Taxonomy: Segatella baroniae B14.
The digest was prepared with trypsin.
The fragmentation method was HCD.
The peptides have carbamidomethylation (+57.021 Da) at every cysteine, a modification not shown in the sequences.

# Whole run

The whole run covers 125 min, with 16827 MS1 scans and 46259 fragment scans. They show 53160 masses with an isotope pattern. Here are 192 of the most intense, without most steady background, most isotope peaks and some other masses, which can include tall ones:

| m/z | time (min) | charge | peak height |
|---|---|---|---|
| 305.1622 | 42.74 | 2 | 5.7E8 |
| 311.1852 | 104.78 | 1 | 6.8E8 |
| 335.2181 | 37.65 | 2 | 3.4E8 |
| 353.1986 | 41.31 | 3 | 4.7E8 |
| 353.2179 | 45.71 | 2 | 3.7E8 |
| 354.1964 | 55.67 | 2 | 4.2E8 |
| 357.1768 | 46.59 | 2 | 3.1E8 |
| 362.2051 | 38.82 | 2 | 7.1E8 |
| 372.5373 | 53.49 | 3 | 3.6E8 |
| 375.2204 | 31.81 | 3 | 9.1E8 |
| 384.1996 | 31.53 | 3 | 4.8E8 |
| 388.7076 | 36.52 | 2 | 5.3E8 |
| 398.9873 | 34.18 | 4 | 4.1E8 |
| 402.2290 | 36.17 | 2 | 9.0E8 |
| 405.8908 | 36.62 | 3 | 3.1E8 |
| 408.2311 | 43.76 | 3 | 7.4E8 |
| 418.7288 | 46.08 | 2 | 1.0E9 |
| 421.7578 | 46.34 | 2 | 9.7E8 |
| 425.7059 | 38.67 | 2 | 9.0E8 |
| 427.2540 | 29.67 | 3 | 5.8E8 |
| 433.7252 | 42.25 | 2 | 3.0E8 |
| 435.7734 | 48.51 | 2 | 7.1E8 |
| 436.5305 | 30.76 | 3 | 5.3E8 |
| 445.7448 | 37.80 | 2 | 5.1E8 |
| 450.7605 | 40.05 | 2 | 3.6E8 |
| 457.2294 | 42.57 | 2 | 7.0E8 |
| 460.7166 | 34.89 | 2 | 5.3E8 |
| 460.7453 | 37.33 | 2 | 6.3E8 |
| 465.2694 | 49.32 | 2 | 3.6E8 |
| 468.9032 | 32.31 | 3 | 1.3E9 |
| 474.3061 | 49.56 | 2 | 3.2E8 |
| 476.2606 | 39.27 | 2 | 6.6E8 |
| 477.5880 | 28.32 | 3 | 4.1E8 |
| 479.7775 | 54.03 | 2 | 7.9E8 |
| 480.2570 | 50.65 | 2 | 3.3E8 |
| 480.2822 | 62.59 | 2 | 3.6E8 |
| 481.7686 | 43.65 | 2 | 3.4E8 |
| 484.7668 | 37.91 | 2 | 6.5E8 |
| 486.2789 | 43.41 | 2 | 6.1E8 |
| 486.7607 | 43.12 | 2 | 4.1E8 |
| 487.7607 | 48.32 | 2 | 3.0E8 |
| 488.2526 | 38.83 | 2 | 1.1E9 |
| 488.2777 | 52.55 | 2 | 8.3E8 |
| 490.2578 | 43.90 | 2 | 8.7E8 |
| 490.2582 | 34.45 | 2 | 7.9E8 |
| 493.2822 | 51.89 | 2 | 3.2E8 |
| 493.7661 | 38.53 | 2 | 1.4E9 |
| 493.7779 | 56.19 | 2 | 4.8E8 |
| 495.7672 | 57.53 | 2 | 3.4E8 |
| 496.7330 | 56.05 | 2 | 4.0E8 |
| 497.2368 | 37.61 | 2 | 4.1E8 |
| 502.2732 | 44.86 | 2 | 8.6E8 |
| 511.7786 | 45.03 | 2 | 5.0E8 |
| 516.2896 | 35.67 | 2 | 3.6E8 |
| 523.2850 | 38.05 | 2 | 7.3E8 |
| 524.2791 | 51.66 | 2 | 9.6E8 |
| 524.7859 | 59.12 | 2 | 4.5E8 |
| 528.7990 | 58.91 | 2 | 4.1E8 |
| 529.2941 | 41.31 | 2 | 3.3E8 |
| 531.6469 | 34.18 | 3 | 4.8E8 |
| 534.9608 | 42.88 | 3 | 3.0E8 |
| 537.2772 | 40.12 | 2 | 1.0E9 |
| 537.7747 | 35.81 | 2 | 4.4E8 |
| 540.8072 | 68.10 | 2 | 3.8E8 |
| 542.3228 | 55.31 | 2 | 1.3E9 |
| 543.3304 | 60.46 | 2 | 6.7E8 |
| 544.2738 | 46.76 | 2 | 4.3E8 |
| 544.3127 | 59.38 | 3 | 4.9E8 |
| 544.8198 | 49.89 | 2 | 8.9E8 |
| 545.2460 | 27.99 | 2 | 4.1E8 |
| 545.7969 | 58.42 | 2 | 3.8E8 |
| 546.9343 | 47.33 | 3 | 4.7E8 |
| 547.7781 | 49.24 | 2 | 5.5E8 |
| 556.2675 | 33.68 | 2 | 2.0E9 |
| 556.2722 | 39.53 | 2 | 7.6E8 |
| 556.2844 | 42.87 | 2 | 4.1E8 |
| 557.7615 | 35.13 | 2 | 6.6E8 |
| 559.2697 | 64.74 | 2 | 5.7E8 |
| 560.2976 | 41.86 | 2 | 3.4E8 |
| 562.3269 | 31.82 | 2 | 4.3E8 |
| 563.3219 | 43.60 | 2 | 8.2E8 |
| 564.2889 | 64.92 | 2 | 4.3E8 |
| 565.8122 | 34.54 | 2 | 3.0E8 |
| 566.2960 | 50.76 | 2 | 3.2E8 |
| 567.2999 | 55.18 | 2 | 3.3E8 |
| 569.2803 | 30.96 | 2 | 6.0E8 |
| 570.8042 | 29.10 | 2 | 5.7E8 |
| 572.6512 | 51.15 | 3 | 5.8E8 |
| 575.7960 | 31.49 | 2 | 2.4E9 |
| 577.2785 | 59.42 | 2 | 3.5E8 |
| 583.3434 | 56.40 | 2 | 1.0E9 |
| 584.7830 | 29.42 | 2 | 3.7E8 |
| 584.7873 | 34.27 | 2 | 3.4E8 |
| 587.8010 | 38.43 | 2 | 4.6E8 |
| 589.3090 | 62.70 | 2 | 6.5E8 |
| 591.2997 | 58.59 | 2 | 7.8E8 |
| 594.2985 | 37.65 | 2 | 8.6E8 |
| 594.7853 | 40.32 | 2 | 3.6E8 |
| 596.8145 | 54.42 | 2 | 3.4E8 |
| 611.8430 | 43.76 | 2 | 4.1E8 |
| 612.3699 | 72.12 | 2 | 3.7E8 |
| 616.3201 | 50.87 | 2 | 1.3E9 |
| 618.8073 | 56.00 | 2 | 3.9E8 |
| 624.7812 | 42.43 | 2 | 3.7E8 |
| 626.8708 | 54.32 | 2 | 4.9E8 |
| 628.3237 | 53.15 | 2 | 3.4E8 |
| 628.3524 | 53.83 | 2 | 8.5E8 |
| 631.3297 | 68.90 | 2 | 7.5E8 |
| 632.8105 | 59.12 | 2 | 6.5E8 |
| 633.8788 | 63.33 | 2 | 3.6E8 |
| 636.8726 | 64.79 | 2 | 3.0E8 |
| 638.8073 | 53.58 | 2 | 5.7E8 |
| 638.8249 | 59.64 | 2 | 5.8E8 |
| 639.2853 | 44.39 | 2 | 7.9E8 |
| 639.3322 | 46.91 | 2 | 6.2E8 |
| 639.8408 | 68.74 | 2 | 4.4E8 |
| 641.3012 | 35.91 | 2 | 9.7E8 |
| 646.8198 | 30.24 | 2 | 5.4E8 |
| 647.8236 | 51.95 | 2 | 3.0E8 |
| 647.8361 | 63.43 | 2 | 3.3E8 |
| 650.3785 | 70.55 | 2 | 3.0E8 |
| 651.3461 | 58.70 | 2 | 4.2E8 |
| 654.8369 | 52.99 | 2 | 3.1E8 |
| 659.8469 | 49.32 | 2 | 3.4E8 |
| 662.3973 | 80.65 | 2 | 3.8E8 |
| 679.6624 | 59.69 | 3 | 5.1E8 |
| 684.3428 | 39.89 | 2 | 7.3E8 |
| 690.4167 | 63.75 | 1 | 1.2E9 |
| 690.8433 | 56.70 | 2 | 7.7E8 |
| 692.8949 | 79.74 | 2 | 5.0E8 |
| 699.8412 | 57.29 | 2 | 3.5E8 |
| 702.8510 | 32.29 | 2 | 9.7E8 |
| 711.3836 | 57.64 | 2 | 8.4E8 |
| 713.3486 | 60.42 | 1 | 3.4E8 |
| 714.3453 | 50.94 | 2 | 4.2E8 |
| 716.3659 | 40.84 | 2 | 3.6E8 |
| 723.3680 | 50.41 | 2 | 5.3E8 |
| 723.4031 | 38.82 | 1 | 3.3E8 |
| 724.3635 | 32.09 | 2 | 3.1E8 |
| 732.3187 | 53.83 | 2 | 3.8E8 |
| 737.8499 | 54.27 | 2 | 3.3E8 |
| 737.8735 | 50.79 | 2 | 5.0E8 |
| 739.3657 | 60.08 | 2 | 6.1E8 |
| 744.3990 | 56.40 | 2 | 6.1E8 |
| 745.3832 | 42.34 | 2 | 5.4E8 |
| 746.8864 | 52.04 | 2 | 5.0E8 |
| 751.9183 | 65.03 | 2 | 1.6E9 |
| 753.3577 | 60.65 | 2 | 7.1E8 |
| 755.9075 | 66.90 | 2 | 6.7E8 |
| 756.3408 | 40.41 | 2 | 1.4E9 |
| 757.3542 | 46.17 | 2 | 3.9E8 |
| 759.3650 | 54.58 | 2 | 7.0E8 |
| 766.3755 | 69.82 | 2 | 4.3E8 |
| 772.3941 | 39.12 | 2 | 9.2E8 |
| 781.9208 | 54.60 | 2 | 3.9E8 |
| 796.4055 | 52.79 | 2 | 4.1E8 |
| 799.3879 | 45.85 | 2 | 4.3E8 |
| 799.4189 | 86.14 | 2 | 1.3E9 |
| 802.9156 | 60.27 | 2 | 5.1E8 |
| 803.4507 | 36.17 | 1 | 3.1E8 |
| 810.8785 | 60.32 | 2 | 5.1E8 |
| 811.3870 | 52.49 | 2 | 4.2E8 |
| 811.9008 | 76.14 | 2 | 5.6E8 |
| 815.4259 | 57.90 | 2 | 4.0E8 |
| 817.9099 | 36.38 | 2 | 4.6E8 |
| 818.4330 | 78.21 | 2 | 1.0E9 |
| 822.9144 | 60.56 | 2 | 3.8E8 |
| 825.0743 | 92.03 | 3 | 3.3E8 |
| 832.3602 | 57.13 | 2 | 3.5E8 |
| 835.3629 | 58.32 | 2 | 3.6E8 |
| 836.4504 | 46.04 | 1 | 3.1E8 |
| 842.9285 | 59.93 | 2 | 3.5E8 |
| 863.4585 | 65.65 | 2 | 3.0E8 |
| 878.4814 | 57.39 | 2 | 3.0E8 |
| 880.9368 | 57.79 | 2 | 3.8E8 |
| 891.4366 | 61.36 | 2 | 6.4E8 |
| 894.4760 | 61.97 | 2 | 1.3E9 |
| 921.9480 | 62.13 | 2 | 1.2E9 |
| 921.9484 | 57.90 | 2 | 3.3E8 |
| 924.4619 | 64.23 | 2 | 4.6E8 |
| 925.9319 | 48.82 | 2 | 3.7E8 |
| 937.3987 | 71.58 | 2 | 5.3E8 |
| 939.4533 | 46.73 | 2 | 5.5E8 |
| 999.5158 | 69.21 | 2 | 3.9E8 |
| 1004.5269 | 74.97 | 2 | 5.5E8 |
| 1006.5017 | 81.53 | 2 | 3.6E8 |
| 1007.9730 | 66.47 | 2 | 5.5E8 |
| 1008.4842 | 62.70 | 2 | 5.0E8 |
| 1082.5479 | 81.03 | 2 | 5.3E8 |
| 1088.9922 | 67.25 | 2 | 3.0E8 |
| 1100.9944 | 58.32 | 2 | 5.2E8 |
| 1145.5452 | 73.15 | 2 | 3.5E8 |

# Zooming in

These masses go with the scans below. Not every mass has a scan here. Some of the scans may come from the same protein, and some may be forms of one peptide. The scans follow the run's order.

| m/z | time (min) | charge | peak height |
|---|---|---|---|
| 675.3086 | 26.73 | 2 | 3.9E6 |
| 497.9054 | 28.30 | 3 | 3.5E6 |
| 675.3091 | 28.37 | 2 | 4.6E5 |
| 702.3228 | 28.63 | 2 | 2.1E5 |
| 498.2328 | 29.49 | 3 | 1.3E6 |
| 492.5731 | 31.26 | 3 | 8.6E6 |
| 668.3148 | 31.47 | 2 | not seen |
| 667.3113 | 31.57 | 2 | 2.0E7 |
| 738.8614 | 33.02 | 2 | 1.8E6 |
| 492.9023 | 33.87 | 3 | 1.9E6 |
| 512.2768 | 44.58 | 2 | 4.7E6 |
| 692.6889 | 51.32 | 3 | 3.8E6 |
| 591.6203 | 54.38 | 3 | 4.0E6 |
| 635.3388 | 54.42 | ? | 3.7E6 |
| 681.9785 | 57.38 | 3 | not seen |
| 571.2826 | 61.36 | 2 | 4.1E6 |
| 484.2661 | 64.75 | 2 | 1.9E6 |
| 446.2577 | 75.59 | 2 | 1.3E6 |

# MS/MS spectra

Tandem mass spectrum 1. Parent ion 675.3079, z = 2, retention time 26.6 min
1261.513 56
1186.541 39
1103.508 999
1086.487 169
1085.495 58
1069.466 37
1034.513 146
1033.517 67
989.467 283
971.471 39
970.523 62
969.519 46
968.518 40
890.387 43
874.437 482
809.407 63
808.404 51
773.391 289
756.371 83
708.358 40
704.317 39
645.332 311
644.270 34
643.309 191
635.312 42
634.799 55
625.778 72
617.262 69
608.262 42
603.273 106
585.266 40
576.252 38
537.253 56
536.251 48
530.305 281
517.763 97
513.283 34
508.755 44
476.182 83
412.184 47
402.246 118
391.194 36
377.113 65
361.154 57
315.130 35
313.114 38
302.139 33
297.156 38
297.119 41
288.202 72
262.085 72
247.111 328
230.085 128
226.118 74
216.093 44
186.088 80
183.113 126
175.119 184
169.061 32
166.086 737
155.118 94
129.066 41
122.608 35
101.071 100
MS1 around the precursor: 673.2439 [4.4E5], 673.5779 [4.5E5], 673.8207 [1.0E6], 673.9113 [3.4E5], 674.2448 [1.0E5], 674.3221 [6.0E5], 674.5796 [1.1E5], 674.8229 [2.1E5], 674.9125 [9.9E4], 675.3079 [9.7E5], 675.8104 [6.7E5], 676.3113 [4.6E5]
Ranking:
1. VM(+15.99)NDTQDQNIR (confidence 99%)
Source protein: YhcH/YjgK/YiaL family protein (PBR_1061, D8DSU2, Segatella baroniae)
Annotation:
1261.513 56 = ?
1186.541 39 = y10-CH4SO
1103.508 999 = y9
1086.487 169 = y9-NH3
1085.495 58 = y9-H2O
1069.466 37 = ?
1034.513 146 = ?
1033.517 67 = ?
989.467 283 = y8
971.471 39 = ?
970.523 62 = ?
969.519 46 = ?
968.518 40 = ?
890.387 43 = ?
874.437 482 = y7
809.407 63 = ?
808.404 51 = ?
773.391 289 = y6
756.371 83 = y6-NH3
708.358 40 = ?
704.317 39 = ?
645.332 311 = y5
644.270 34 = ?
643.309 191 = p-CH4SO++
635.312 42 = ?
634.799 55 = ?
625.778 72 = y10++
617.262 69 = y10-NH3++
608.262 42 = ?
603.273 106 = ?
585.266 40 = ?
576.252 38 = ?
537.253 56 = ?
536.251 48 = ?
530.305 281 = y4
517.763 97 = ?
513.283 34 = y4-NH3
508.755 44 = ?
476.182 83 = b4
412.184 47 = b4-CH4SO
402.246 118 = y3
391.194 36 = ?
377.113 65 = M(+15.99)ND internal
361.154 57 = b3
315.130 35 = ?
313.114 38 = ?
302.139 33 = ?
297.156 38 = b3-CH4SO
297.119 41 = ?
288.202 72 = y2
262.085 72 = M(+15.99)N internal
247.111 328 = b2
230.085 128 = ?
226.118 74 = ?
216.093 44 = ?
186.088 80 = ?
183.113 126 = b2-CH4SO
175.119 184 = y1
169.061 32 = ?
166.086 737 = ?
155.118 94 = ?
129.066 41 = ?
122.608 35 = ?
101.071 100 = immonium Q

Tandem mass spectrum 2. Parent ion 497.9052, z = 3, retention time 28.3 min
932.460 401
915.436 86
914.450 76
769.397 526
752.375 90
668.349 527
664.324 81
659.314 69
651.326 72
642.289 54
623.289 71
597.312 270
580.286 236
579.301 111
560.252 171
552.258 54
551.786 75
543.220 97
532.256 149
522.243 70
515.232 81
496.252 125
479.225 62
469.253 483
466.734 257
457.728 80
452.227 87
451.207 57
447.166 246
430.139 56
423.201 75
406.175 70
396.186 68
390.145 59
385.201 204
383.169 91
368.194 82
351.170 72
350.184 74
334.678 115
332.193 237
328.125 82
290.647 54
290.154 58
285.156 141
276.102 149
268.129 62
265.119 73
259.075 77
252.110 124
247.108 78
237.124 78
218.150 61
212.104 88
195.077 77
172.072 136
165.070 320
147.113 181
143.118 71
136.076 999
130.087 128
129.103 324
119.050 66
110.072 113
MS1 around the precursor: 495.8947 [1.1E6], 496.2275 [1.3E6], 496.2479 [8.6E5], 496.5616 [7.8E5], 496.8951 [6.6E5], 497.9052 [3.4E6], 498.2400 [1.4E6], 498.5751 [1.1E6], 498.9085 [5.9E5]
Ranking:
1. M(+15.99)QNGIYTAQHNAK (confidence 99%)
Source protein: YhcH/YjgK/YiaL family protein (PBR_1061, D8DSU2, Segatella baroniae)
Annotation:
932.460 401 = y8
915.436 86 = y8-NH3
914.450 76 = y8-H2O
769.397 526 = y7
752.375 90 = y7-NH3
668.349 527 = y6
664.324 81 = y12-NH3++
659.314 69 = b6-CH4SO
651.326 72 = y6-NH3
642.289 54 = ?
623.289 71 = ?
597.312 270 = y5
580.286 236 = y5-NH3
579.301 111 = ?
560.252 171 = b5
552.258 54 = ?
551.786 75 = y10++
543.220 97 = b5-NH3
532.256 149 = a5
522.243 70 = ?
515.232 81 = ?
496.252 125 = b5-CH4SO
479.225 62 = ?
469.253 483 = y4
466.734 257 = y8++
457.728 80 = y8-H2O++
452.227 87 = y4-NH3
451.207 57 = AQHN internal
447.166 246 = b4
430.139 56 = b4-NH3
423.201 75 = ?
406.175 70 = ?
396.186 68 = ?
390.145 59 = b3
385.201 204 = y7++
383.169 91 = b4-CH4SO
368.194 82 = y10+++
351.170 72 = ?
350.184 74 = ?
334.678 115 = y6++
332.193 237 = y3
328.125 82 = ?
290.647 54 = y5-NH3++
290.154 58 = ?
285.156 141 = NGI internal
276.102 149 = b2
268.129 62 = ?
265.119 73 = YT internal
259.075 77 = b2-NH3
252.110 124 = HN internal
247.108 78 = YT-H2O internal
237.124 78 = YT-CO internal
218.150 61 = y2
212.104 88 = b2-CH4SO
195.077 77 = ?
172.072 136 = NG internal
165.070 320 = ?
147.113 181 = y1
143.118 71 = ?
136.076 999 = immonium Y
130.087 128 = y1-NH3
129.103 324 = y1-H2O
119.050 66 = ?
110.072 113 = immonium H

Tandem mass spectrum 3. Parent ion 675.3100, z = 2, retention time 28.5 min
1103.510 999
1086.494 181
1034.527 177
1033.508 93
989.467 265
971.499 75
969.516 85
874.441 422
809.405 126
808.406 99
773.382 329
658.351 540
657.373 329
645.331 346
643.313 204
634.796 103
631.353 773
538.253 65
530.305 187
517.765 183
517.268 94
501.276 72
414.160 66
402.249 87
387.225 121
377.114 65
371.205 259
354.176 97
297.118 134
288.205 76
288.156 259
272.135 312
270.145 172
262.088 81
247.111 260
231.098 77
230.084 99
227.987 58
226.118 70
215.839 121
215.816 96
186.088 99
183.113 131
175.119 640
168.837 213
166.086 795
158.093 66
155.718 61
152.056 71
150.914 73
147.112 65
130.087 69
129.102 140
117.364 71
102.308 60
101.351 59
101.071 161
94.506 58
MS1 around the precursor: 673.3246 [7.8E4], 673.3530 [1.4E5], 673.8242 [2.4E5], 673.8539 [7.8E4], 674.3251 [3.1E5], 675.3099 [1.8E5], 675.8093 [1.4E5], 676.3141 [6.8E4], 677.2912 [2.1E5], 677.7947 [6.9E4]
The same precursor as scan 1, but 2 min later. Shared peaks include that scan's y2, y3, y4, y5, y6, y7, y8 and y9.
Ranking:
1. VM(+15.99)NDTQDQNIR (confidence 99%)
Source protein: YhcH/YjgK/YiaL family protein (PBR_1061, D8DSU2, Segatella baroniae)
Annotation:
1103.510 999 = y9
1086.494 181 = y9-NH3
1034.527 177 = ?
1033.508 93 = ?
989.467 265 = y8
971.499 75 = ?
969.516 85 = ?
874.441 422 = y7
809.405 126 = ?
808.406 99 = ?
773.382 329 = y6
658.351 540 = ?
657.373 329 = ?
645.331 346 = y5
643.313 204 = p-CH4SO++
634.796 103 = ?
631.353 773 = ?
538.253 65 = ?
530.305 187 = y4
517.765 183 = ?
517.268 94 = ?
501.276 72 = ?
414.160 66 = ?
402.249 87 = y3
387.225 121 = ?
377.114 65 = M(+15.99)ND internal
371.205 259 = ?
354.176 97 = ?
297.118 134 = ?
288.205 76 = y2
288.156 259 = ?
272.135 312 = ?
270.145 172 = ?
262.088 81 = ?
247.111 260 = b2
231.098 77 = ?
230.084 99 = ?
227.987 58 = ?
226.118 70 = ?
215.839 121 = ?
215.816 96 = ?
186.088 99 = ?
183.113 131 = b2-CH4SO
175.119 640 = y1
168.837 213 = ?
166.086 795 = ?
158.093 66 = y1-NH3
155.718 61 = ?
152.056 71 = ?
150.914 73 = ?
147.112 65 = ?
130.087 69 = ?
129.102 140 = ?
117.364 71 = ?
102.308 60 = ?
101.351 59 = ?
101.071 161 = immonium Q
94.506 58 = ?

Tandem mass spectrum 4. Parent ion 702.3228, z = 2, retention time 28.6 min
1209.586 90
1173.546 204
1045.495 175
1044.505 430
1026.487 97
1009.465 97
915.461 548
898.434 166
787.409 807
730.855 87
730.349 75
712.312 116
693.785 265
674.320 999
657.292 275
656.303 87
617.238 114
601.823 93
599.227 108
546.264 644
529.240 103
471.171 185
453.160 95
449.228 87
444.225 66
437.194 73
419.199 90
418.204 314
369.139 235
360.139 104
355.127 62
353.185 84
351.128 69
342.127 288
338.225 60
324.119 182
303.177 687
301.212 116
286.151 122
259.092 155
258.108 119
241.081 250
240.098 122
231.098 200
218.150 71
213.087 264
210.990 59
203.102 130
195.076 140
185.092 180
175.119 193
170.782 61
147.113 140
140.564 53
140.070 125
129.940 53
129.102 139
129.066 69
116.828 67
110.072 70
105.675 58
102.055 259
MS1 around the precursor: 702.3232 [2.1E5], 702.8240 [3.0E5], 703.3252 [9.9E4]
Ranking:
1. ETEEQLQQDQR (confidence 99%)
Source protein: Transporter, MscS family (PBR_0683, D8DWP3, Segatella baroniae)
Annotation:
1209.586 90 = ?
1173.546 204 = y9
1045.495 175 = ?
1044.505 430 = y8
1026.487 97 = y8-H2O
1009.465 97 = ?
915.461 548 = y7
898.434 166 = y7-NH3
787.409 807 = y6
730.855 87 = ?
730.349 75 = ?
712.312 116 = b6-H2O
693.785 265 = ?
674.320 999 = y5
657.292 275 = y5-NH3
656.303 87 = ?
617.238 114 = b5
601.823 93 = ?
599.227 108 = b5-H2O
546.264 644 = y4
529.240 103 = y4-NH3
471.171 185 = b4-H2O
453.160 95 = ?
449.228 87 = y7-H2O++
444.225 66 = ?
437.194 73 = ?
419.199 90 = ?
418.204 314 = y3
369.139 235 = ?
360.139 104 = b3
355.127 62 = ?
353.185 84 = ?
351.128 69 = ?
342.127 288 = b3-H2O
338.225 60 = ?
324.119 182 = ?
303.177 687 = y2
301.212 116 = ?
286.151 122 = y2-NH3
259.092 155 = EE internal
258.108 119 = EQ internal
241.081 250 = EE-H2O internal
240.098 122 = EQ-H2O internal
231.098 200 = b2
218.150 71 = ?
213.087 264 = b2-H2O
210.990 59 = ?
203.102 130 = a2
195.076 140 = ?
185.092 180 = ?
175.119 193 = y1
170.782 61 = ?
147.113 140 = ?
140.564 53 = ?
140.070 125 = ?
129.940 53 = ?
129.102 139 = ?
129.066 69 = ?
116.828 67 = ?
110.072 70 = ?
105.675 58 = ?
102.055 259 = a1

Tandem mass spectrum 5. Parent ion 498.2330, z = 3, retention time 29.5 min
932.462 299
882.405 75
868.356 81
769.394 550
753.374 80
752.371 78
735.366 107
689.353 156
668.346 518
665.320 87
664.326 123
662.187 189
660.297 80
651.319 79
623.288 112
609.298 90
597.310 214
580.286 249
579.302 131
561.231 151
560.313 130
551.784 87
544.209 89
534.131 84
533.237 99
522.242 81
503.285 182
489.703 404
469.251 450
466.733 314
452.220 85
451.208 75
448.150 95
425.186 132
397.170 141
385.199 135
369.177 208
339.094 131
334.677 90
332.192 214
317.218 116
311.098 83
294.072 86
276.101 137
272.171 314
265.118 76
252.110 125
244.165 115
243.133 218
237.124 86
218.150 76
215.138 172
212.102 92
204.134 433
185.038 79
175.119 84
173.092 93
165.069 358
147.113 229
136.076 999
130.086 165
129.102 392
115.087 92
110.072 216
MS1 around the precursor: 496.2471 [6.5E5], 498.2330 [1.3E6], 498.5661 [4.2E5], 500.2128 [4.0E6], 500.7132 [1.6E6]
Against scan 2, this peptide measures about 0.98 Da heavier. Shared peaks include that scan's y5, y6, y6++, y7, y7++, y8, y8++ and y10++. Shifted by that mass: that scan's b4 to 448.150, b5 to 561.231.
Ranking:
1. M(+15.99)QN(+0.98)GIYTAQHNAK (confidence 99%)
Source protein: YhcH/YjgK/YiaL family protein (PBR_1061, D8DSU2, Segatella baroniae)
Annotation:
932.462 299 = y8
882.405 75 = ?
868.356 81 = ?
769.394 550 = y7
753.374 80 = ?
752.371 78 = y7-NH3
735.366 107 = ?
689.353 156 = ?
668.346 518 = y6
665.320 87 = ?
664.326 123 = y12-H2O++
662.187 189 = ?
660.297 80 = b6-CH4SO
651.319 79 = y6-NH3
623.288 112 = ?
609.298 90 = y11++
597.310 214 = y5
580.286 249 = y5-NH3
579.302 131 = ?
561.231 151 = b5
560.313 130 = ?
551.784 87 = y10++
544.209 89 = b5-NH3
534.131 84 = ?
533.237 99 = a5
522.242 81 = ?
503.285 182 = ?
489.703 404 = ?
469.251 450 = y4
466.733 314 = y8++
452.220 85 = y4-NH3
451.208 75 = ?
448.150 95 = b4
425.186 132 = ?
397.170 141 = ?
385.199 135 = y7++
369.177 208 = ?
339.094 131 = ?
334.677 90 = y6++
332.192 214 = y3
317.218 116 = ?
311.098 83 = ?
294.072 86 = ?
276.101 137 = b2
272.171 314 = ?
265.118 76 = YT internal
252.110 125 = HN internal
244.165 115 = ?
243.133 218 = ?
237.124 86 = YT-CO internal
218.150 76 = y2
215.138 172 = ?
212.102 92 = b2-CH4SO
204.134 433 = ?
185.038 79 = ?
175.119 84 = ?
173.092 93 = TA internal
165.069 358 = ?
147.113 229 = y1
136.076 999 = immonium Y
130.086 165 = y1-NH3
129.102 392 = y1-H2O
115.087 92 = ?
110.072 216 = immonium H

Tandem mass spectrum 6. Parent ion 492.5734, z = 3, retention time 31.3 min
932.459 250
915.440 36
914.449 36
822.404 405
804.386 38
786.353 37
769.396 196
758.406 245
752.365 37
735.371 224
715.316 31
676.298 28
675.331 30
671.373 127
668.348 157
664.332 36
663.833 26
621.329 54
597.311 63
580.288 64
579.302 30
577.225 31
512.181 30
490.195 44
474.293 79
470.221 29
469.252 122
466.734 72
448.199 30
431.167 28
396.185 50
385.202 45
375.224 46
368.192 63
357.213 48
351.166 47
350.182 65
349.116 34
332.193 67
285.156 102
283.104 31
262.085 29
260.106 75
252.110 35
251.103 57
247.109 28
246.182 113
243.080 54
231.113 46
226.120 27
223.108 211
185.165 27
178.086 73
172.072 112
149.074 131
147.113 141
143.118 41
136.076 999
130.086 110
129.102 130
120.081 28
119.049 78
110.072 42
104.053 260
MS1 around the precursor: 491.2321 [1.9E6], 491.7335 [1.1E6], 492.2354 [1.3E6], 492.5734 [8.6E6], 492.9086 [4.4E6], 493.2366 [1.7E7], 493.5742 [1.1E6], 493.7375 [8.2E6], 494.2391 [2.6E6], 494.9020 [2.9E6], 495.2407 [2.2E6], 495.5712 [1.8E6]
Relative to scan 2, the neutral mass is about 16.00 Da lighter. Shared peaks include that scan's y4, y5, y6, y7, y7++, y8, y8++ and y10+++. Moved by the same mass: scan 2's b2 to 260.106, b4 to 431.167.
Ranking:
1. MQNGIYTAQHNAK (confidence 99%)
Source protein: YhcH/YjgK/YiaL family protein (PBR_1061, D8DSU2, Segatella baroniae)
Annotation:
932.459 250 = y8
915.440 36 = y8-NH3
914.449 36 = y8-H2O
822.404 405 = ?
804.386 38 = ?
786.353 37 = ?
769.396 196 = y7
758.406 245 = ?
752.365 37 = y7-NH3
735.371 224 = ?
715.316 31 = ?
676.298 28 = ?
675.331 30 = ?
671.373 127 = ?
668.348 157 = y6
664.332 36 = y12-H2O++ 13C
663.833 26 = y12-H2O++
621.329 54 = ?
597.311 63 = y5
580.288 64 = y5-NH3
579.302 30 = ?
577.225 31 = ?
512.181 30 = ?
490.195 44 = ?
474.293 79 = ?
470.221 29 = ?
469.252 122 = y4
466.734 72 = y8++
448.199 30 = ?
431.167 28 = b4
396.185 50 = ?
385.202 45 = y7++
375.224 46 = ?
368.192 63 = y10+++
357.213 48 = ?
351.166 47 = ?
350.182 65 = ?
349.116 34 = ?
332.193 67 = y3
285.156 102 = NGI internal
283.104 31 = ?
262.085 29 = ?
260.106 75 = b2
252.110 35 = HN internal
251.103 57 = ?
247.109 28 = ?
246.182 113 = ?
243.080 54 = b2-NH3
231.113 46 = ?
226.120 27 = ?
223.108 211 = ?
185.165 27 = ?
178.086 73 = ?
172.072 112 = NG internal
149.074 131 = ?
147.113 141 = y1
143.118 41 = ?
136.076 999 = immonium Y
130.086 110 = y1-NH3
129.102 130 = y1-H2O
120.081 28 = ?
119.049 78 = ?
110.072 42 = immonium H
104.053 260 = immonium M
Probably mixed in: YSNM(+15.99)VEVK/2 at m/z 493.24, with 246.182 y2; 251.103 b2; 375.224 y3; 474.293 y4; 512.181 b4; 621.329 y5; 735.371 y6; 822.404 y7

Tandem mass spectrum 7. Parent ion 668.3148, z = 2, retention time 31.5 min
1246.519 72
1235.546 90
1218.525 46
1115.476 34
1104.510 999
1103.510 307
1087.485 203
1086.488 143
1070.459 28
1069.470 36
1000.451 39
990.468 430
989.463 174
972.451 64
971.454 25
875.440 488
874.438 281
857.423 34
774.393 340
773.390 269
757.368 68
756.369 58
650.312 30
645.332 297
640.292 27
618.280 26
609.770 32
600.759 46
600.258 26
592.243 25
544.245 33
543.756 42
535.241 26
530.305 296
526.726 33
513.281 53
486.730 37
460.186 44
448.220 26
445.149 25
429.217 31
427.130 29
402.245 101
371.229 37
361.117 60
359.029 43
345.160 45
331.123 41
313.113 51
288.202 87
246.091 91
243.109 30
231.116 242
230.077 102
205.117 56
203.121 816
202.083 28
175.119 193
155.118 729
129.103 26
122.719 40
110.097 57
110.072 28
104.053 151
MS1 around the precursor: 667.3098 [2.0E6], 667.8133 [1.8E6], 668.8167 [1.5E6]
Ranking:
1. VMNDTQDQNIR isolated at M+2 (confidence 99%)
Source protein: YhcH/YjgK/YiaL family protein (PBR_1061, D8DSU2, Segatella baroniae)
Annotation:
1246.519 72 = ?
1235.546 90 = ?
1218.525 46 = ?
1115.476 34 = ?
1104.510 999 = y9 13C
1103.510 307 = y9
1087.485 203 = y9-NH3 13C
1086.488 143 = y9-NH3
1070.459 28 = ?
1069.470 36 = ?
1000.451 39 = ?
990.468 430 = y8 13C
989.463 174 = y8
972.451 64 = y8-H2O 13C
971.454 25 = y8-H2O
875.440 488 = y7 13C
874.438 281 = y7
857.423 34 = ?
774.393 340 = y6 13C
773.390 269 = y6
757.368 68 = y6-NH3 13C
756.369 58 = y6-NH3
650.312 30 = ?
645.332 297 = y5
640.292 27 = ?
618.280 26 = ?
609.770 32 = ?
600.759 46 = ?
600.258 26 = ?
592.243 25 = ?
544.245 33 = ?
543.756 42 = ?
535.241 26 = ?
530.305 296 = y4
526.726 33 = ?
513.281 53 = y4-NH3
486.730 37 = ?
460.186 44 = b4
448.220 26 = ?
445.149 25 = ?
429.217 31 = ?
427.130 29 = ?
402.245 101 = y3
371.229 37 = ?
361.117 60 = MND internal
359.029 43 = ?
345.160 45 = b3
331.123 41 = NDT internal
313.113 51 = NDT-H2O internal
288.202 87 = y2
246.091 91 = MN internal
243.109 30 = QN internal
231.116 242 = b2
230.077 102 = ND internal
205.117 56 = ?
203.121 816 = a2
202.083 28 = ND-CO internal
175.119 193 = y1
155.118 729 = ?
129.103 26 = ?
122.719 40 = ?
110.097 57 = ?
110.072 28 = ?
104.053 151 = immonium M

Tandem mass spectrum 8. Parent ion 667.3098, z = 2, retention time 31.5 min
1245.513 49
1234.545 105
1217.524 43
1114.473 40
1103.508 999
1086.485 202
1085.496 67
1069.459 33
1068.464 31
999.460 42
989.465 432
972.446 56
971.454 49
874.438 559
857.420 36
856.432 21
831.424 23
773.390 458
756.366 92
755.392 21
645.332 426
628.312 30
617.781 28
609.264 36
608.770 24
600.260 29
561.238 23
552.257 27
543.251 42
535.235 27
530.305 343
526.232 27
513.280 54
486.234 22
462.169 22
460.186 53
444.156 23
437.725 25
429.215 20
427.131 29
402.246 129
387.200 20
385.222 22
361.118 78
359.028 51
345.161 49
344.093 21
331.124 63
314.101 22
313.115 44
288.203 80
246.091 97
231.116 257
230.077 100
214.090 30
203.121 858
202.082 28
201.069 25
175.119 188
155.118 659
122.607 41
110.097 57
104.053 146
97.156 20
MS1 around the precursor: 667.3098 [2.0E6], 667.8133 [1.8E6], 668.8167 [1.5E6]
Against scan 1, the neutral mass is about 16.00 Da lighter. Recurring here: that scan's y2, y3, y4, y5, y6, y7, y8 and y9. Shifted by that mass, divided by the ion's charge: that scan's b2 to 231.116, b3 to 345.161, b4 to 460.186, y10++ to 617.781.
Ranking:
1. VMNDTQDQNIR (confidence 99%)
Source protein: YhcH/YjgK/YiaL family protein (PBR_1061, D8DSU2, Segatella baroniae)
Annotation:
1245.513 49 = ?
1234.545 105 = y10
1217.524 43 = y10-NH3
1114.473 40 = ?
1103.508 999 = y9
1086.485 202 = y9-NH3
1085.496 67 = y9-H2O
1069.459 33 = ?
1068.464 31 = ?
999.460 42 = ?
989.465 432 = y8
972.446 56 = y8-NH3
971.454 49 = y8-H2O
874.438 559 = y7
857.420 36 = ?
856.432 21 = y7-H2O
831.424 23 = ?
773.390 458 = y6
756.366 92 = y6-NH3
755.392 21 = ?
645.332 426 = y5
628.312 30 = y5-NH3
617.781 28 = y10++
609.264 36 = y10-NH3++
608.770 24 = y10-H2O++
600.260 29 = ?
561.238 23 = b5
552.257 27 = y9++
543.251 42 = y9-H2O++
535.235 27 = ?
530.305 343 = y4
526.232 27 = ?
513.280 54 = y4-NH3
486.234 22 = y8-H2O++
462.169 22 = MNDT internal
460.186 53 = b4
444.156 23 = ?
437.725 25 = y7++
429.215 20 = ?
427.131 29 = ?
402.246 129 = y3
387.200 20 = y6++
385.222 22 = y3-NH3
361.118 78 = MND internal
359.028 51 = ?
345.161 49 = b3
344.093 21 = ?
331.124 63 = NDT internal
314.101 22 = ?
313.115 44 = NDT-H2O internal
288.203 80 = y2
246.091 97 = MN internal
231.116 257 = b2
230.077 100 = ND internal
214.090 30 = ?
203.121 858 = a2
202.082 28 = ND-CO internal
201.069 25 = ?
175.119 188 = y1
155.118 659 = ?
122.607 41 = ?
110.097 57 = ?
104.053 146 = immonium M
97.156 20 = ?

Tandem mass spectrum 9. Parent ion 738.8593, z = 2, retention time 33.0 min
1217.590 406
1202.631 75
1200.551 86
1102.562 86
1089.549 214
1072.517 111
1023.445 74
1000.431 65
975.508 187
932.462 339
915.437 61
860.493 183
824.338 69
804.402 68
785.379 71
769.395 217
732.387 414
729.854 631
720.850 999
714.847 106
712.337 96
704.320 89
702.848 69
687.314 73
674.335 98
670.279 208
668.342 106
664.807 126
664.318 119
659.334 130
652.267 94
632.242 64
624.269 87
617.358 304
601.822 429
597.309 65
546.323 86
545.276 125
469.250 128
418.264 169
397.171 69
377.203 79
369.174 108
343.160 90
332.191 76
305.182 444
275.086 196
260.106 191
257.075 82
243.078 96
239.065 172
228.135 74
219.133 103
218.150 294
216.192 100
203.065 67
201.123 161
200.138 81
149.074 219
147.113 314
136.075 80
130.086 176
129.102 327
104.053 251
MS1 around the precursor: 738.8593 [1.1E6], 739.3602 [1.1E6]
Relative to scan 6, this peptide measures about 1.01 Da heavier. The peaks in common include that scan's b2, y1, y3, y4, y5, y6, y7 and y8.
Ranking:
1. MQN(+0.98)GIYTAQHNAK (confidence 85%)
Source protein: YhcH/YjgK/YiaL family protein (PBR_1061, D8DSU2, Segatella baroniae)
Annotation:
1217.590 406 = y11
1202.631 75 = ?
1200.551 86 = y11-NH3
1102.562 86 = y10
1089.549 214 = ?
1072.517 111 = ?
1023.445 74 = ?
1000.431 65 = ?
975.508 187 = ?
932.462 339 = y8
915.437 61 = y8-NH3
860.493 183 = ?
824.338 69 = ?
804.402 68 = ?
785.379 71 = ?
769.395 217 = y7
732.387 414 = ?
729.854 631 = ?
720.850 999 = ?
714.847 106 = ?
712.337 96 = ?
704.320 89 = ?
702.848 69 = ?
687.314 73 = ?
674.335 98 = ?
670.279 208 = ?
668.342 106 = y6
664.807 126 = ?
664.318 119 = y12-H2O++
659.334 130 = ?
652.267 94 = ?
632.242 64 = ?
624.269 87 = ?
617.358 304 = ?
601.822 429 = ?
597.309 65 = y5
546.323 86 = ?
545.276 125 = ?
469.250 128 = y4
418.264 169 = ?
397.171 69 = ?
377.203 79 = ?
369.174 108 = ?
343.160 90 = ?
332.191 76 = y3
305.182 444 = ?
275.086 196 = ?
260.106 191 = b2
257.075 82 = ?
243.078 96 = b2-NH3
239.065 172 = ?
228.135 74 = ?
219.133 103 = ?
218.150 294 = y2
216.192 100 = ?
203.065 67 = ?
201.123 161 = y2-NH3
200.138 81 = y2-H2O
149.074 219 = ?
147.113 314 = y1
136.075 80 = immonium Y
130.086 176 = y1-NH3
129.102 327 = y1-H2O
104.053 251 = immonium M

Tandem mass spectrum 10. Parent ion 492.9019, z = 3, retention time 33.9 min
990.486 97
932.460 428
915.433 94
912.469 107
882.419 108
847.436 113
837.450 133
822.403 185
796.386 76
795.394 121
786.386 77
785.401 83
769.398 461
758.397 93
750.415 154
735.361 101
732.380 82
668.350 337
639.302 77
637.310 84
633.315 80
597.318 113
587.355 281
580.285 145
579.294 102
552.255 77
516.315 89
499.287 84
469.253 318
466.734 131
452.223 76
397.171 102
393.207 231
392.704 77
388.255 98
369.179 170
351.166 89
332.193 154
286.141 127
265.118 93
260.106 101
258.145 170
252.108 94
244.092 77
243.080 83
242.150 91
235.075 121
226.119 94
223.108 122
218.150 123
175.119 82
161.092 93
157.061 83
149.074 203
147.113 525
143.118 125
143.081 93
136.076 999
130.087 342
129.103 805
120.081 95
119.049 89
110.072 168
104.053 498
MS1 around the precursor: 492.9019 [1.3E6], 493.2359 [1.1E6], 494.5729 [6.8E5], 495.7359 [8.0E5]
Same neutral mass as scan 9, in a different charge state. Shared peaks include scan 9's b2, y1, y2, y3, y4, y6, y7 and y8.
Ranking:
1. MQN(+0.98)GIYTAQHNAK (confidence 90%)
Source protein: YhcH/YjgK/YiaL family protein (PBR_1061, D8DSU2, Segatella baroniae)
Annotation:
990.486 97 = ?
932.460 428 = y8
915.433 94 = y8-NH3
912.469 107 = ?
882.419 108 = ?
847.436 113 = ?
837.450 133 = ?
822.403 185 = ?
796.386 76 = ?
795.394 121 = ?
786.386 77 = ?
785.401 83 = ?
769.398 461 = y7
758.397 93 = ?
750.415 154 = ?
735.361 101 = ?
732.380 82 = ?
668.350 337 = y6
639.302 77 = ?
637.310 84 = ?
633.315 80 = ?
597.318 113 = ?
587.355 281 = ?
580.285 145 = y5-NH3
579.294 102 = ?
552.255 77 = ?
516.315 89 = ?
499.287 84 = ?
469.253 318 = y4
466.734 131 = y8++
452.223 76 = y4-NH3
397.171 102 = ?
393.207 231 = ?
392.704 77 = ?
388.255 98 = ?
369.179 170 = ?
351.166 89 = ?
332.193 154 = y3
286.141 127 = N(+0.98)GI internal
265.118 93 = YT internal
260.106 101 = b2
258.145 170 = ?
252.108 94 = HN internal
244.092 77 = QN(+0.98) internal
243.080 83 = b2-NH3
242.150 91 = ?
235.075 121 = ?
226.119 94 = ?
223.108 122 = ?
218.150 123 = y2
175.119 82 = ?
161.092 93 = ?
157.061 83 = ?
149.074 203 = ?
147.113 525 = y1
143.118 125 = ?
143.081 93 = ?
136.076 999 = immonium Y
130.087 342 = y1-NH3
129.103 805 = y1-H2O
120.081 95 = ?
119.049 89 = ?
110.072 168 = immonium H
104.053 498 = immonium M

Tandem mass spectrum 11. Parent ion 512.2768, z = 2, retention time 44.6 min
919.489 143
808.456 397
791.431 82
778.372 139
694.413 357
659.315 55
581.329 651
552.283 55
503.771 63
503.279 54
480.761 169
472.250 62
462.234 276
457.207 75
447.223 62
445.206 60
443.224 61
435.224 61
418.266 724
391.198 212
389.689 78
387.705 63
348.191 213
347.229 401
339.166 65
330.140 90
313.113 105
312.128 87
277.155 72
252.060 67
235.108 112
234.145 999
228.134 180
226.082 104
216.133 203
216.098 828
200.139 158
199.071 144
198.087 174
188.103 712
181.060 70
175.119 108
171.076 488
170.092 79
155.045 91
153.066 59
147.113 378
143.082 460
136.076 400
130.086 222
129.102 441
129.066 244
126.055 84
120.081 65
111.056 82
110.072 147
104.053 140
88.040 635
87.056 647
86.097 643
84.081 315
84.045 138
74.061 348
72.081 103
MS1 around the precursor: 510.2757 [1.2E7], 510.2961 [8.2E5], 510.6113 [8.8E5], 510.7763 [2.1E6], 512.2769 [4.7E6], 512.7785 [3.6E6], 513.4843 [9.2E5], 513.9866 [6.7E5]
Ranking:
1. NTNLYAISK (confidence 99%)
Source protein: YhcH/YjgK/YiaL family protein (PBR_1061, D8DSU2, Segatella baroniae)
Annotation:
919.489 143 = ?
808.456 397 = y7
791.431 82 = y7-NH3
778.372 139 = ?
694.413 357 = y6
659.315 55 = b6-H2O
581.329 651 = y5
552.283 55 = ?
503.771 63 = ?
503.279 54 = ?
480.761 169 = ?
472.250 62 = ?
462.234 276 = NLYA internal
457.207 75 = ?
447.223 62 = ?
445.206 60 = ?
443.224 61 = b4
435.224 61 = YAIS internal
418.266 724 = y4
391.198 212 = NLY internal
389.689 78 = ?
387.705 63 = ?
348.191 213 = LYA internal
347.229 401 = y3
339.166 65 = ?
330.140 90 = b3
313.113 105 = b3-NH3
312.128 87 = b3-H2O
277.155 72 = LY internal
252.060 67 = ?
235.108 112 = YA internal
234.145 999 = y2
228.134 180 = NL internal
226.082 104 = ?
216.133 203 = y2-H2O
216.098 828 = b2
200.139 158 = NL-CO internal
199.071 144 = b2-NH3
198.087 174 = b2-H2O
188.103 712 = a2
181.060 70 = ?
175.119 108 = ?
171.076 488 = ?
170.092 79 = ?
155.045 91 = ?
153.066 59 = ?
147.113 378 = y1
143.082 460 = ?
136.076 400 = immonium Y
130.086 222 = y1-NH3
129.102 441 = y1-H2O
129.066 244 = ?
126.055 84 = ?
120.081 65 = ?
111.056 82 = ?
110.072 147 = ?
104.053 140 = ?
88.040 635 = ?
87.056 647 = a1
86.097 643 = immonium L/I
84.081 315 = immonium K-NH3
84.045 138 = ?
74.061 348 = immonium T
72.081 103 = ?

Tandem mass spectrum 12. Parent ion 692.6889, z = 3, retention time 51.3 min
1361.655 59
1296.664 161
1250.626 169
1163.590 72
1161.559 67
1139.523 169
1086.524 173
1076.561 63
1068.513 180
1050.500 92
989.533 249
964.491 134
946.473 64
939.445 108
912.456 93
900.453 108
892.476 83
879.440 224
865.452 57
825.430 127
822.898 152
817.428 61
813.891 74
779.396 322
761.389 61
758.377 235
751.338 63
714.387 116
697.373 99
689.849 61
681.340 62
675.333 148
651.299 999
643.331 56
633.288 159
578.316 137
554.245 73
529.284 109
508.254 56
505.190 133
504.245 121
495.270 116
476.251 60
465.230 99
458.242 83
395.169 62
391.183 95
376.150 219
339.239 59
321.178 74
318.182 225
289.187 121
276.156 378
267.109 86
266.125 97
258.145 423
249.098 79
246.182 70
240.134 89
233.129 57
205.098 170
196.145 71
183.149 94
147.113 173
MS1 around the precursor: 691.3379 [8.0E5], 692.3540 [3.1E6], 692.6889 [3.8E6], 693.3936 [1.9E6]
Ranking:
1. FGIIEHQSSSPIKPYDEK isolated at M+1 (confidence 99%)
Source protein: YhcH/YjgK/YiaL family protein (PBR_1061, D8DSU2, Segatella baroniae)
Annotation:
1361.655 59 = y12-NH3
1296.664 161 = b12
1250.626 169 = y11
1163.590 72 = y10
1161.559 67 = ?
1139.523 169 = ?
1086.524 173 = b10
1076.561 63 = y9
1068.513 180 = b10-H2O
1050.500 92 = ?
989.533 249 = y8
964.491 134 = y17++
946.473 64 = ?
939.445 108 = ?
912.456 93 = b8
900.453 108 = b16++
892.476 83 = y7
879.440 224 = y15++
865.452 57 = ?
825.430 127 = b7
822.898 152 = y14++
817.428 61 = ?
813.891 74 = y14-H2O++
779.396 322 = y6
761.389 61 = y6-H2O
758.377 235 = y13++
751.338 63 = ?
714.387 116 = PIKPYD internal
697.373 99 = b6
689.849 61 = y12++
681.340 62 = y12-NH3++
675.333 148 = ?
651.299 999 = y5
643.331 56 = y17+++
633.288 159 = y5-H2O
578.316 137 = ?
554.245 73 = y4
529.284 109 = ?
508.254 56 = IEHQ internal
505.190 133 = ?
504.245 121 = KPYD internal
495.270 116 = y8++
476.251 60 = ?
465.230 99 = ?
458.242 83 = ?
395.169 62 = EHQ internal
391.183 95 = y3
376.150 219 = PYD internal
339.239 59 = PIK internal
321.178 74 = ?
318.182 225 = b3
289.187 121 = ?
276.156 378 = y2
267.109 86 = EH internal
266.125 97 = HQ internal
258.145 423 = y2-H2O
249.098 79 = EH-H2O internal
246.182 70 = ?
240.134 89 = ?
233.129 57 = ?
205.098 170 = b2
196.145 71 = ?
183.149 94 = ?
147.113 173 = y1

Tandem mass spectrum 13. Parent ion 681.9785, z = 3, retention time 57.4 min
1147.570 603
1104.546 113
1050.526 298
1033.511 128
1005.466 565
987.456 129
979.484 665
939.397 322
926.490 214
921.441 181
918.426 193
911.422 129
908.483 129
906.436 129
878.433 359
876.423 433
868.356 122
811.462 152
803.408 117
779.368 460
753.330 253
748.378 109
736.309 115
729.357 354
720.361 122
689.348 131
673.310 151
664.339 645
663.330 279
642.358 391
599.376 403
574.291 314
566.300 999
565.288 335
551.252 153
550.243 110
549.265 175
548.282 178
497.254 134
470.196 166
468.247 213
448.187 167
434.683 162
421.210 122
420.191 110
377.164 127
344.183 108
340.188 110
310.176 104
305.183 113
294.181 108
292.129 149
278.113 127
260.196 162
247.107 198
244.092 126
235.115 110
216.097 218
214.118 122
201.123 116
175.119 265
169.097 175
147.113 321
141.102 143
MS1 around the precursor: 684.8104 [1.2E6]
Ranking:
1. ADPHM(+15.99)SVNAVEFYQQYK isolated at M+1 (confidence 95%)
Source protein: YhcH/YjgK/YiaL family protein (PBR_1061, D8DSU2, Segatella baroniae)
Annotation:
1147.570 603 = ?
1104.546 113 = y8
1050.526 298 = ?
1033.511 128 = ?
1005.466 565 = y7
987.456 129 = y7-H2O
979.484 665 = ?
939.397 322 = b9
926.490 214 = ?
921.441 181 = ?
918.426 193 = ?
911.422 129 = ?
908.483 129 = ?
906.436 129 = ?
878.433 359 = ?
876.423 433 = y6
868.356 122 = b8
811.462 152 = ?
803.408 117 = ?
779.368 460 = ?
753.330 253 = ?
748.378 109 = ?
736.309 115 = b7-H2O
729.357 354 = y5
720.361 122 = ?
689.348 131 = ?
673.310 151 = ?
664.339 645 = ?
663.330 279 = ?
642.358 391 = ?
599.376 403 = ?
574.291 314 = ?
566.300 999 = y4
565.288 335 = ?
551.252 153 = ?
550.243 110 = ?
549.265 175 = y4-NH3
548.282 178 = y4-H2O
497.254 134 = ?
470.196 166 = b9++
468.247 213 = ?
448.187 167 = M(+15.99)SVN internal
434.683 162 = b8++
421.210 122 = y3-NH3
420.191 110 = ?
377.164 127 = ?
344.183 108 = ?
340.188 110 = ?
310.176 104 = y2
305.183 113 = ?
294.181 108 = ?
292.129 149 = ?
278.113 127 = ?
260.196 162 = ?
247.107 198 = ?
244.092 126 = ?
235.115 110 = ?
216.097 218 = ?
214.118 122 = ?
201.123 116 = ?
175.119 265 = ?
169.097 175 = ?
147.113 321 = y1
141.102 143 = ?

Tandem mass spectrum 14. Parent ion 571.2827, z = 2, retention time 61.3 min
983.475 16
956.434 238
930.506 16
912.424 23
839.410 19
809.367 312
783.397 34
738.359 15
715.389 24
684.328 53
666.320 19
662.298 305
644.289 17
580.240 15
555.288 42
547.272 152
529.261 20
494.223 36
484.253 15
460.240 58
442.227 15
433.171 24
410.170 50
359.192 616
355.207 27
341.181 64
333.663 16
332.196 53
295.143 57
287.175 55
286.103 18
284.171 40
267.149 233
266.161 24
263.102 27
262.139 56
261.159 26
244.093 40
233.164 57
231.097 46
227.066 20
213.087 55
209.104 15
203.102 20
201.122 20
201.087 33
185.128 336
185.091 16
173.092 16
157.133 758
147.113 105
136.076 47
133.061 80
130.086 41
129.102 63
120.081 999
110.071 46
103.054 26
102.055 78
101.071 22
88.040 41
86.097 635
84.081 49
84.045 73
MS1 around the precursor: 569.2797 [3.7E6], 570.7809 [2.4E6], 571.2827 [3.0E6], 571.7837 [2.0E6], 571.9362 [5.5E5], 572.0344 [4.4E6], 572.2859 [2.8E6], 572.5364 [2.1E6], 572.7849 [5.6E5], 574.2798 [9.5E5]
Ranking:
1. ALFFDSTPDK isolated at M+1 (confidence 99%)
Source protein: YhcH/YjgK/YiaL family protein (PBR_1061, D8DSU2, Segatella baroniae)
Annotation:
983.475 16 = ?
956.434 238 = y8
930.506 16 = ?
912.424 23 = ?
839.410 19 = ?
809.367 312 = y7
783.397 34 = ?
738.359 15 = ?
715.389 24 = ?
684.328 53 = ?
666.320 19 = ?
662.298 305 = y6
644.289 17 = y6-H2O
580.240 15 = ?
555.288 42 = ?
547.272 152 = y5
529.261 20 = y5-H2O
494.223 36 = ?
484.253 15 = ?
460.240 58 = y4
442.227 15 = y4-H2O
433.171 24 = ?
410.170 50 = FFD internal
359.192 616 = y3
355.207 27 = ?
341.181 64 = y3-H2O
333.663 16 = ?
332.196 53 = b3
295.143 57 = FF internal
287.175 55 = ?
286.103 18 = ?
284.171 40 = ?
267.149 233 = FF-CO internal
266.161 24 = ?
263.102 27 = FD internal
262.139 56 = y2
261.159 26 = LF internal
244.093 40 = ?
233.164 57 = LF-CO internal
231.097 46 = ?
227.066 20 = ?
213.087 55 = PD internal
209.104 15 = ?
203.102 20 = ?
201.122 20 = ?
201.087 33 = ?
185.128 336 = b2
185.091 16 = PD-CO internal
173.092 16 = ?
157.133 758 = a2
147.113 105 = y1
136.076 47 = ?
133.061 80 = ?
130.086 41 = y1-NH3
129.102 63 = y1-H2O
120.081 999 = immonium F
110.071 46 = ?
103.054 26 = ?
102.055 78 = ?
101.071 22 = ?
88.040 41 = immonium D
86.097 635 = immonium L/I
84.081 49 = immonium K-NH3
84.045 73 = ?

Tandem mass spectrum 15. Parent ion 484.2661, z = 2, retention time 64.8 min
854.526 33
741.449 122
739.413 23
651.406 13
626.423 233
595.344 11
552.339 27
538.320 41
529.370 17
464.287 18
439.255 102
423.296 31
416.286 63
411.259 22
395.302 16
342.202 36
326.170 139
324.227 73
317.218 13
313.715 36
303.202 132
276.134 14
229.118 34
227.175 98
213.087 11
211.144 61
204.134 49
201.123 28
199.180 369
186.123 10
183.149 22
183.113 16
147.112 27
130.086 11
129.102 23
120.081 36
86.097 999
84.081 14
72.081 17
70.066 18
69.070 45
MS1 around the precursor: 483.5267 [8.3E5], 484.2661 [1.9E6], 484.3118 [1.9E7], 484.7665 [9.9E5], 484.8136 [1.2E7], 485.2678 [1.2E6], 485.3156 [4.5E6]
Ranking:
1. IDFQFAVK (confidence 98%)
Source protein: YhcH/YjgK/YiaL family protein (PBR_1061, D8DSU2, Segatella baroniae)
Annotation:
854.526 33 = ?
741.449 122 = ?
739.413 23 = y6
651.406 13 = ?
626.423 233 = ?
595.344 11 = ?
552.339 27 = ?
538.320 41 = ?
529.370 17 = ?
464.287 18 = y4
439.255 102 = ?
423.296 31 = ?
416.286 63 = ?
411.259 22 = ?
395.302 16 = ?
342.202 36 = ?
326.170 139 = ?
324.227 73 = ?
317.218 13 = y3
313.715 36 = ?
303.202 132 = ?
276.134 14 = ?
229.118 34 = b2
227.175 98 = ?
213.087 11 = ?
211.144 61 = ?
204.134 49 = ?
201.123 28 = a2
199.180 369 = ?
186.123 10 = ?
183.149 22 = ?
183.113 16 = ?
147.112 27 = y1
130.086 11 = y1-NH3
129.102 23 = y1-H2O
120.081 36 = immonium F
86.097 999 = immonium L/I
84.081 14 = immonium K-NH3
72.081 17 = immonium V
70.066 18 = ?
69.070 45 = ?
Probably mixed in: ILDPLIVGK/2 at m/z 484.31, with 204.134 y2; 227.175 b2; 303.202 y3; 342.202 b3; 416.286 y4; 439.255 b4; 529.370 y5; 552.339 b5; 626.423 y6; 741.449 y7

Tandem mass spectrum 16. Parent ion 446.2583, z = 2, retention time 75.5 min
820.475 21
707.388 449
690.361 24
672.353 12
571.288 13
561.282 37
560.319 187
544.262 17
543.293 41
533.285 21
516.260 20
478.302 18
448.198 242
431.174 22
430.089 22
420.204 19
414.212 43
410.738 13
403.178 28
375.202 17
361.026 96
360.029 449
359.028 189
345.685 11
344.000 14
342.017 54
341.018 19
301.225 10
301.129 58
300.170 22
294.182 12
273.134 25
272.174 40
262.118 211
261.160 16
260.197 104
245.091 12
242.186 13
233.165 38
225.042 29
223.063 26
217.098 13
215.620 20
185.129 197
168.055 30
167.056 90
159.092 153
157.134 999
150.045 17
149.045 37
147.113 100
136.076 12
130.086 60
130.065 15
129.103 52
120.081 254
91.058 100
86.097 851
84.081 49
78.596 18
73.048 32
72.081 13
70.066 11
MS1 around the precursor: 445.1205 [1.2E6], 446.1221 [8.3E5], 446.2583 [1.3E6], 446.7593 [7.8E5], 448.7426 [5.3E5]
Ranking:
1. ALFNWLK (confidence 98%)
Source protein: YhcH/YjgK/YiaL family protein (PBR_1061, D8DSU2, Segatella baroniae)
Annotation:
820.475 21 = y6
707.388 449 = y5
690.361 24 = y5-NH3
672.353 12 = ?
571.288 13 = ?
561.282 37 = LFNW internal
560.319 187 = y4
544.262 17 = ?
543.293 41 = y4-NH3
533.285 21 = ?
516.260 20 = ?
478.302 18 = ?
448.198 242 = FNW internal
431.174 22 = ?
430.089 22 = ?
420.204 19 = ?
414.212 43 = NWL internal
410.738 13 = y6++
403.178 28 = ?
375.202 17 = LFN internal
361.026 96 = ?
360.029 449 = ?
359.028 189 = ?
345.685 11 = y5-NH3++
344.000 14 = ?
342.017 54 = ?
341.018 19 = ?
301.225 10 = ?
301.129 58 = NW internal
300.170 22 = WL internal
294.182 12 = ?
273.134 25 = NW-CO internal
272.174 40 = WL-CO internal
262.118 211 = FN internal
261.160 16 = LF internal
260.197 104 = y2
245.091 12 = ?
242.186 13 = y2-H2O
233.165 38 = LF-CO internal
225.042 29 = ?
223.063 26 = ?
217.098 13 = ?
215.620 20 = ?
185.129 197 = b2
168.055 30 = ?
167.056 90 = ?
159.092 153 = immonium W
157.134 999 = a2
150.045 17 = ?
149.045 37 = ?
147.113 100 = y1
136.076 12 = ?
130.086 60 = y1-NH3
130.065 15 = ?
129.103 52 = y1-H2O
120.081 254 = immonium F
91.058 100 = ?
86.097 851 = immonium L/I
84.081 49 = immonium K-NH3
78.596 18 = ?
73.048 32 = ?
72.081 13 = ?
70.066 11 = ?

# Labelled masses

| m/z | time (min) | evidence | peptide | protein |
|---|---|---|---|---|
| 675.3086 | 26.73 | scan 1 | VM(+15.99)NDTQDQNIR | YhcH/YjgK/YiaL family protein (D8DSU2) |
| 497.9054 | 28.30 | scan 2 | M(+15.99)QNGIYTAQHNAK | YhcH/YjgK/YiaL family protein (D8DSU2) |
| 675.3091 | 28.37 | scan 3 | VM(+15.99)NDTQDQNIR | YhcH/YjgK/YiaL family protein (D8DSU2) |
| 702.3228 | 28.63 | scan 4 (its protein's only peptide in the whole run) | ETEEQLQQDQR | Transporter, MscS family (D8DWP3) (rests on one peptide) |
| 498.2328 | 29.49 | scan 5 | M(+15.99)QN(+0.98)GIYTAQHNAK | YhcH/YjgK/YiaL family protein (D8DSU2) |
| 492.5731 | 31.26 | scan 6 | MQNGIYTAQHNAK | YhcH/YjgK/YiaL family protein (D8DSU2) |
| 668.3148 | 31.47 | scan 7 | VMNDTQDQNIR isolated at M+2 | YhcH/YjgK/YiaL family protein (D8DSU2) |
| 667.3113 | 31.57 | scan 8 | VMNDTQDQNIR | YhcH/YjgK/YiaL family protein (D8DSU2) |
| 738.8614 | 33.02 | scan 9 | MQN(+0.98)GIYTAQHNAK | YhcH/YjgK/YiaL family protein (D8DSU2) |
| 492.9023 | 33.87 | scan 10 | MQN(+0.98)GIYTAQHNAK | YhcH/YjgK/YiaL family protein (D8DSU2) |
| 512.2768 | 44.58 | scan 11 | NTNLYAISK | YhcH/YjgK/YiaL family protein (D8DSU2) |
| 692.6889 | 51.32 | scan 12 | FGIIEHQSSSPIKPYDEK isolated at M+1 | YhcH/YjgK/YiaL family protein (D8DSU2) |
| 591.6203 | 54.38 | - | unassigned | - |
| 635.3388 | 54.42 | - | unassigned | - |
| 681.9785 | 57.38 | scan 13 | ADPHM(+15.99)SVNAVEFYQQYK isolated at M+1 | YhcH/YjgK/YiaL family protein (D8DSU2) |
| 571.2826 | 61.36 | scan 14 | ALFFDSTPDK isolated at M+1 | YhcH/YjgK/YiaL family protein (D8DSU2) |
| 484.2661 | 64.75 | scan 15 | IDFQFAVK | YhcH/YjgK/YiaL family protein (D8DSU2) |
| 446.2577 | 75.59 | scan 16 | ALFNWLK | YhcH/YjgK/YiaL family protein (D8DSU2) |

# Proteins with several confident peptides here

- Scans 1, 2, 3, 5, 6, 7, 8, 9, 10, 11, 12, 13, 14, 15 and 16: 8 peptides of YhcH/YjgK/YiaL family protein (PBR_1061, D8DSU2, Segatella baroniae). These scans cover residues 19-31, 52-68, 76-91, 125-132, 137-154, 167-176 and 190-200 of its 210 residues.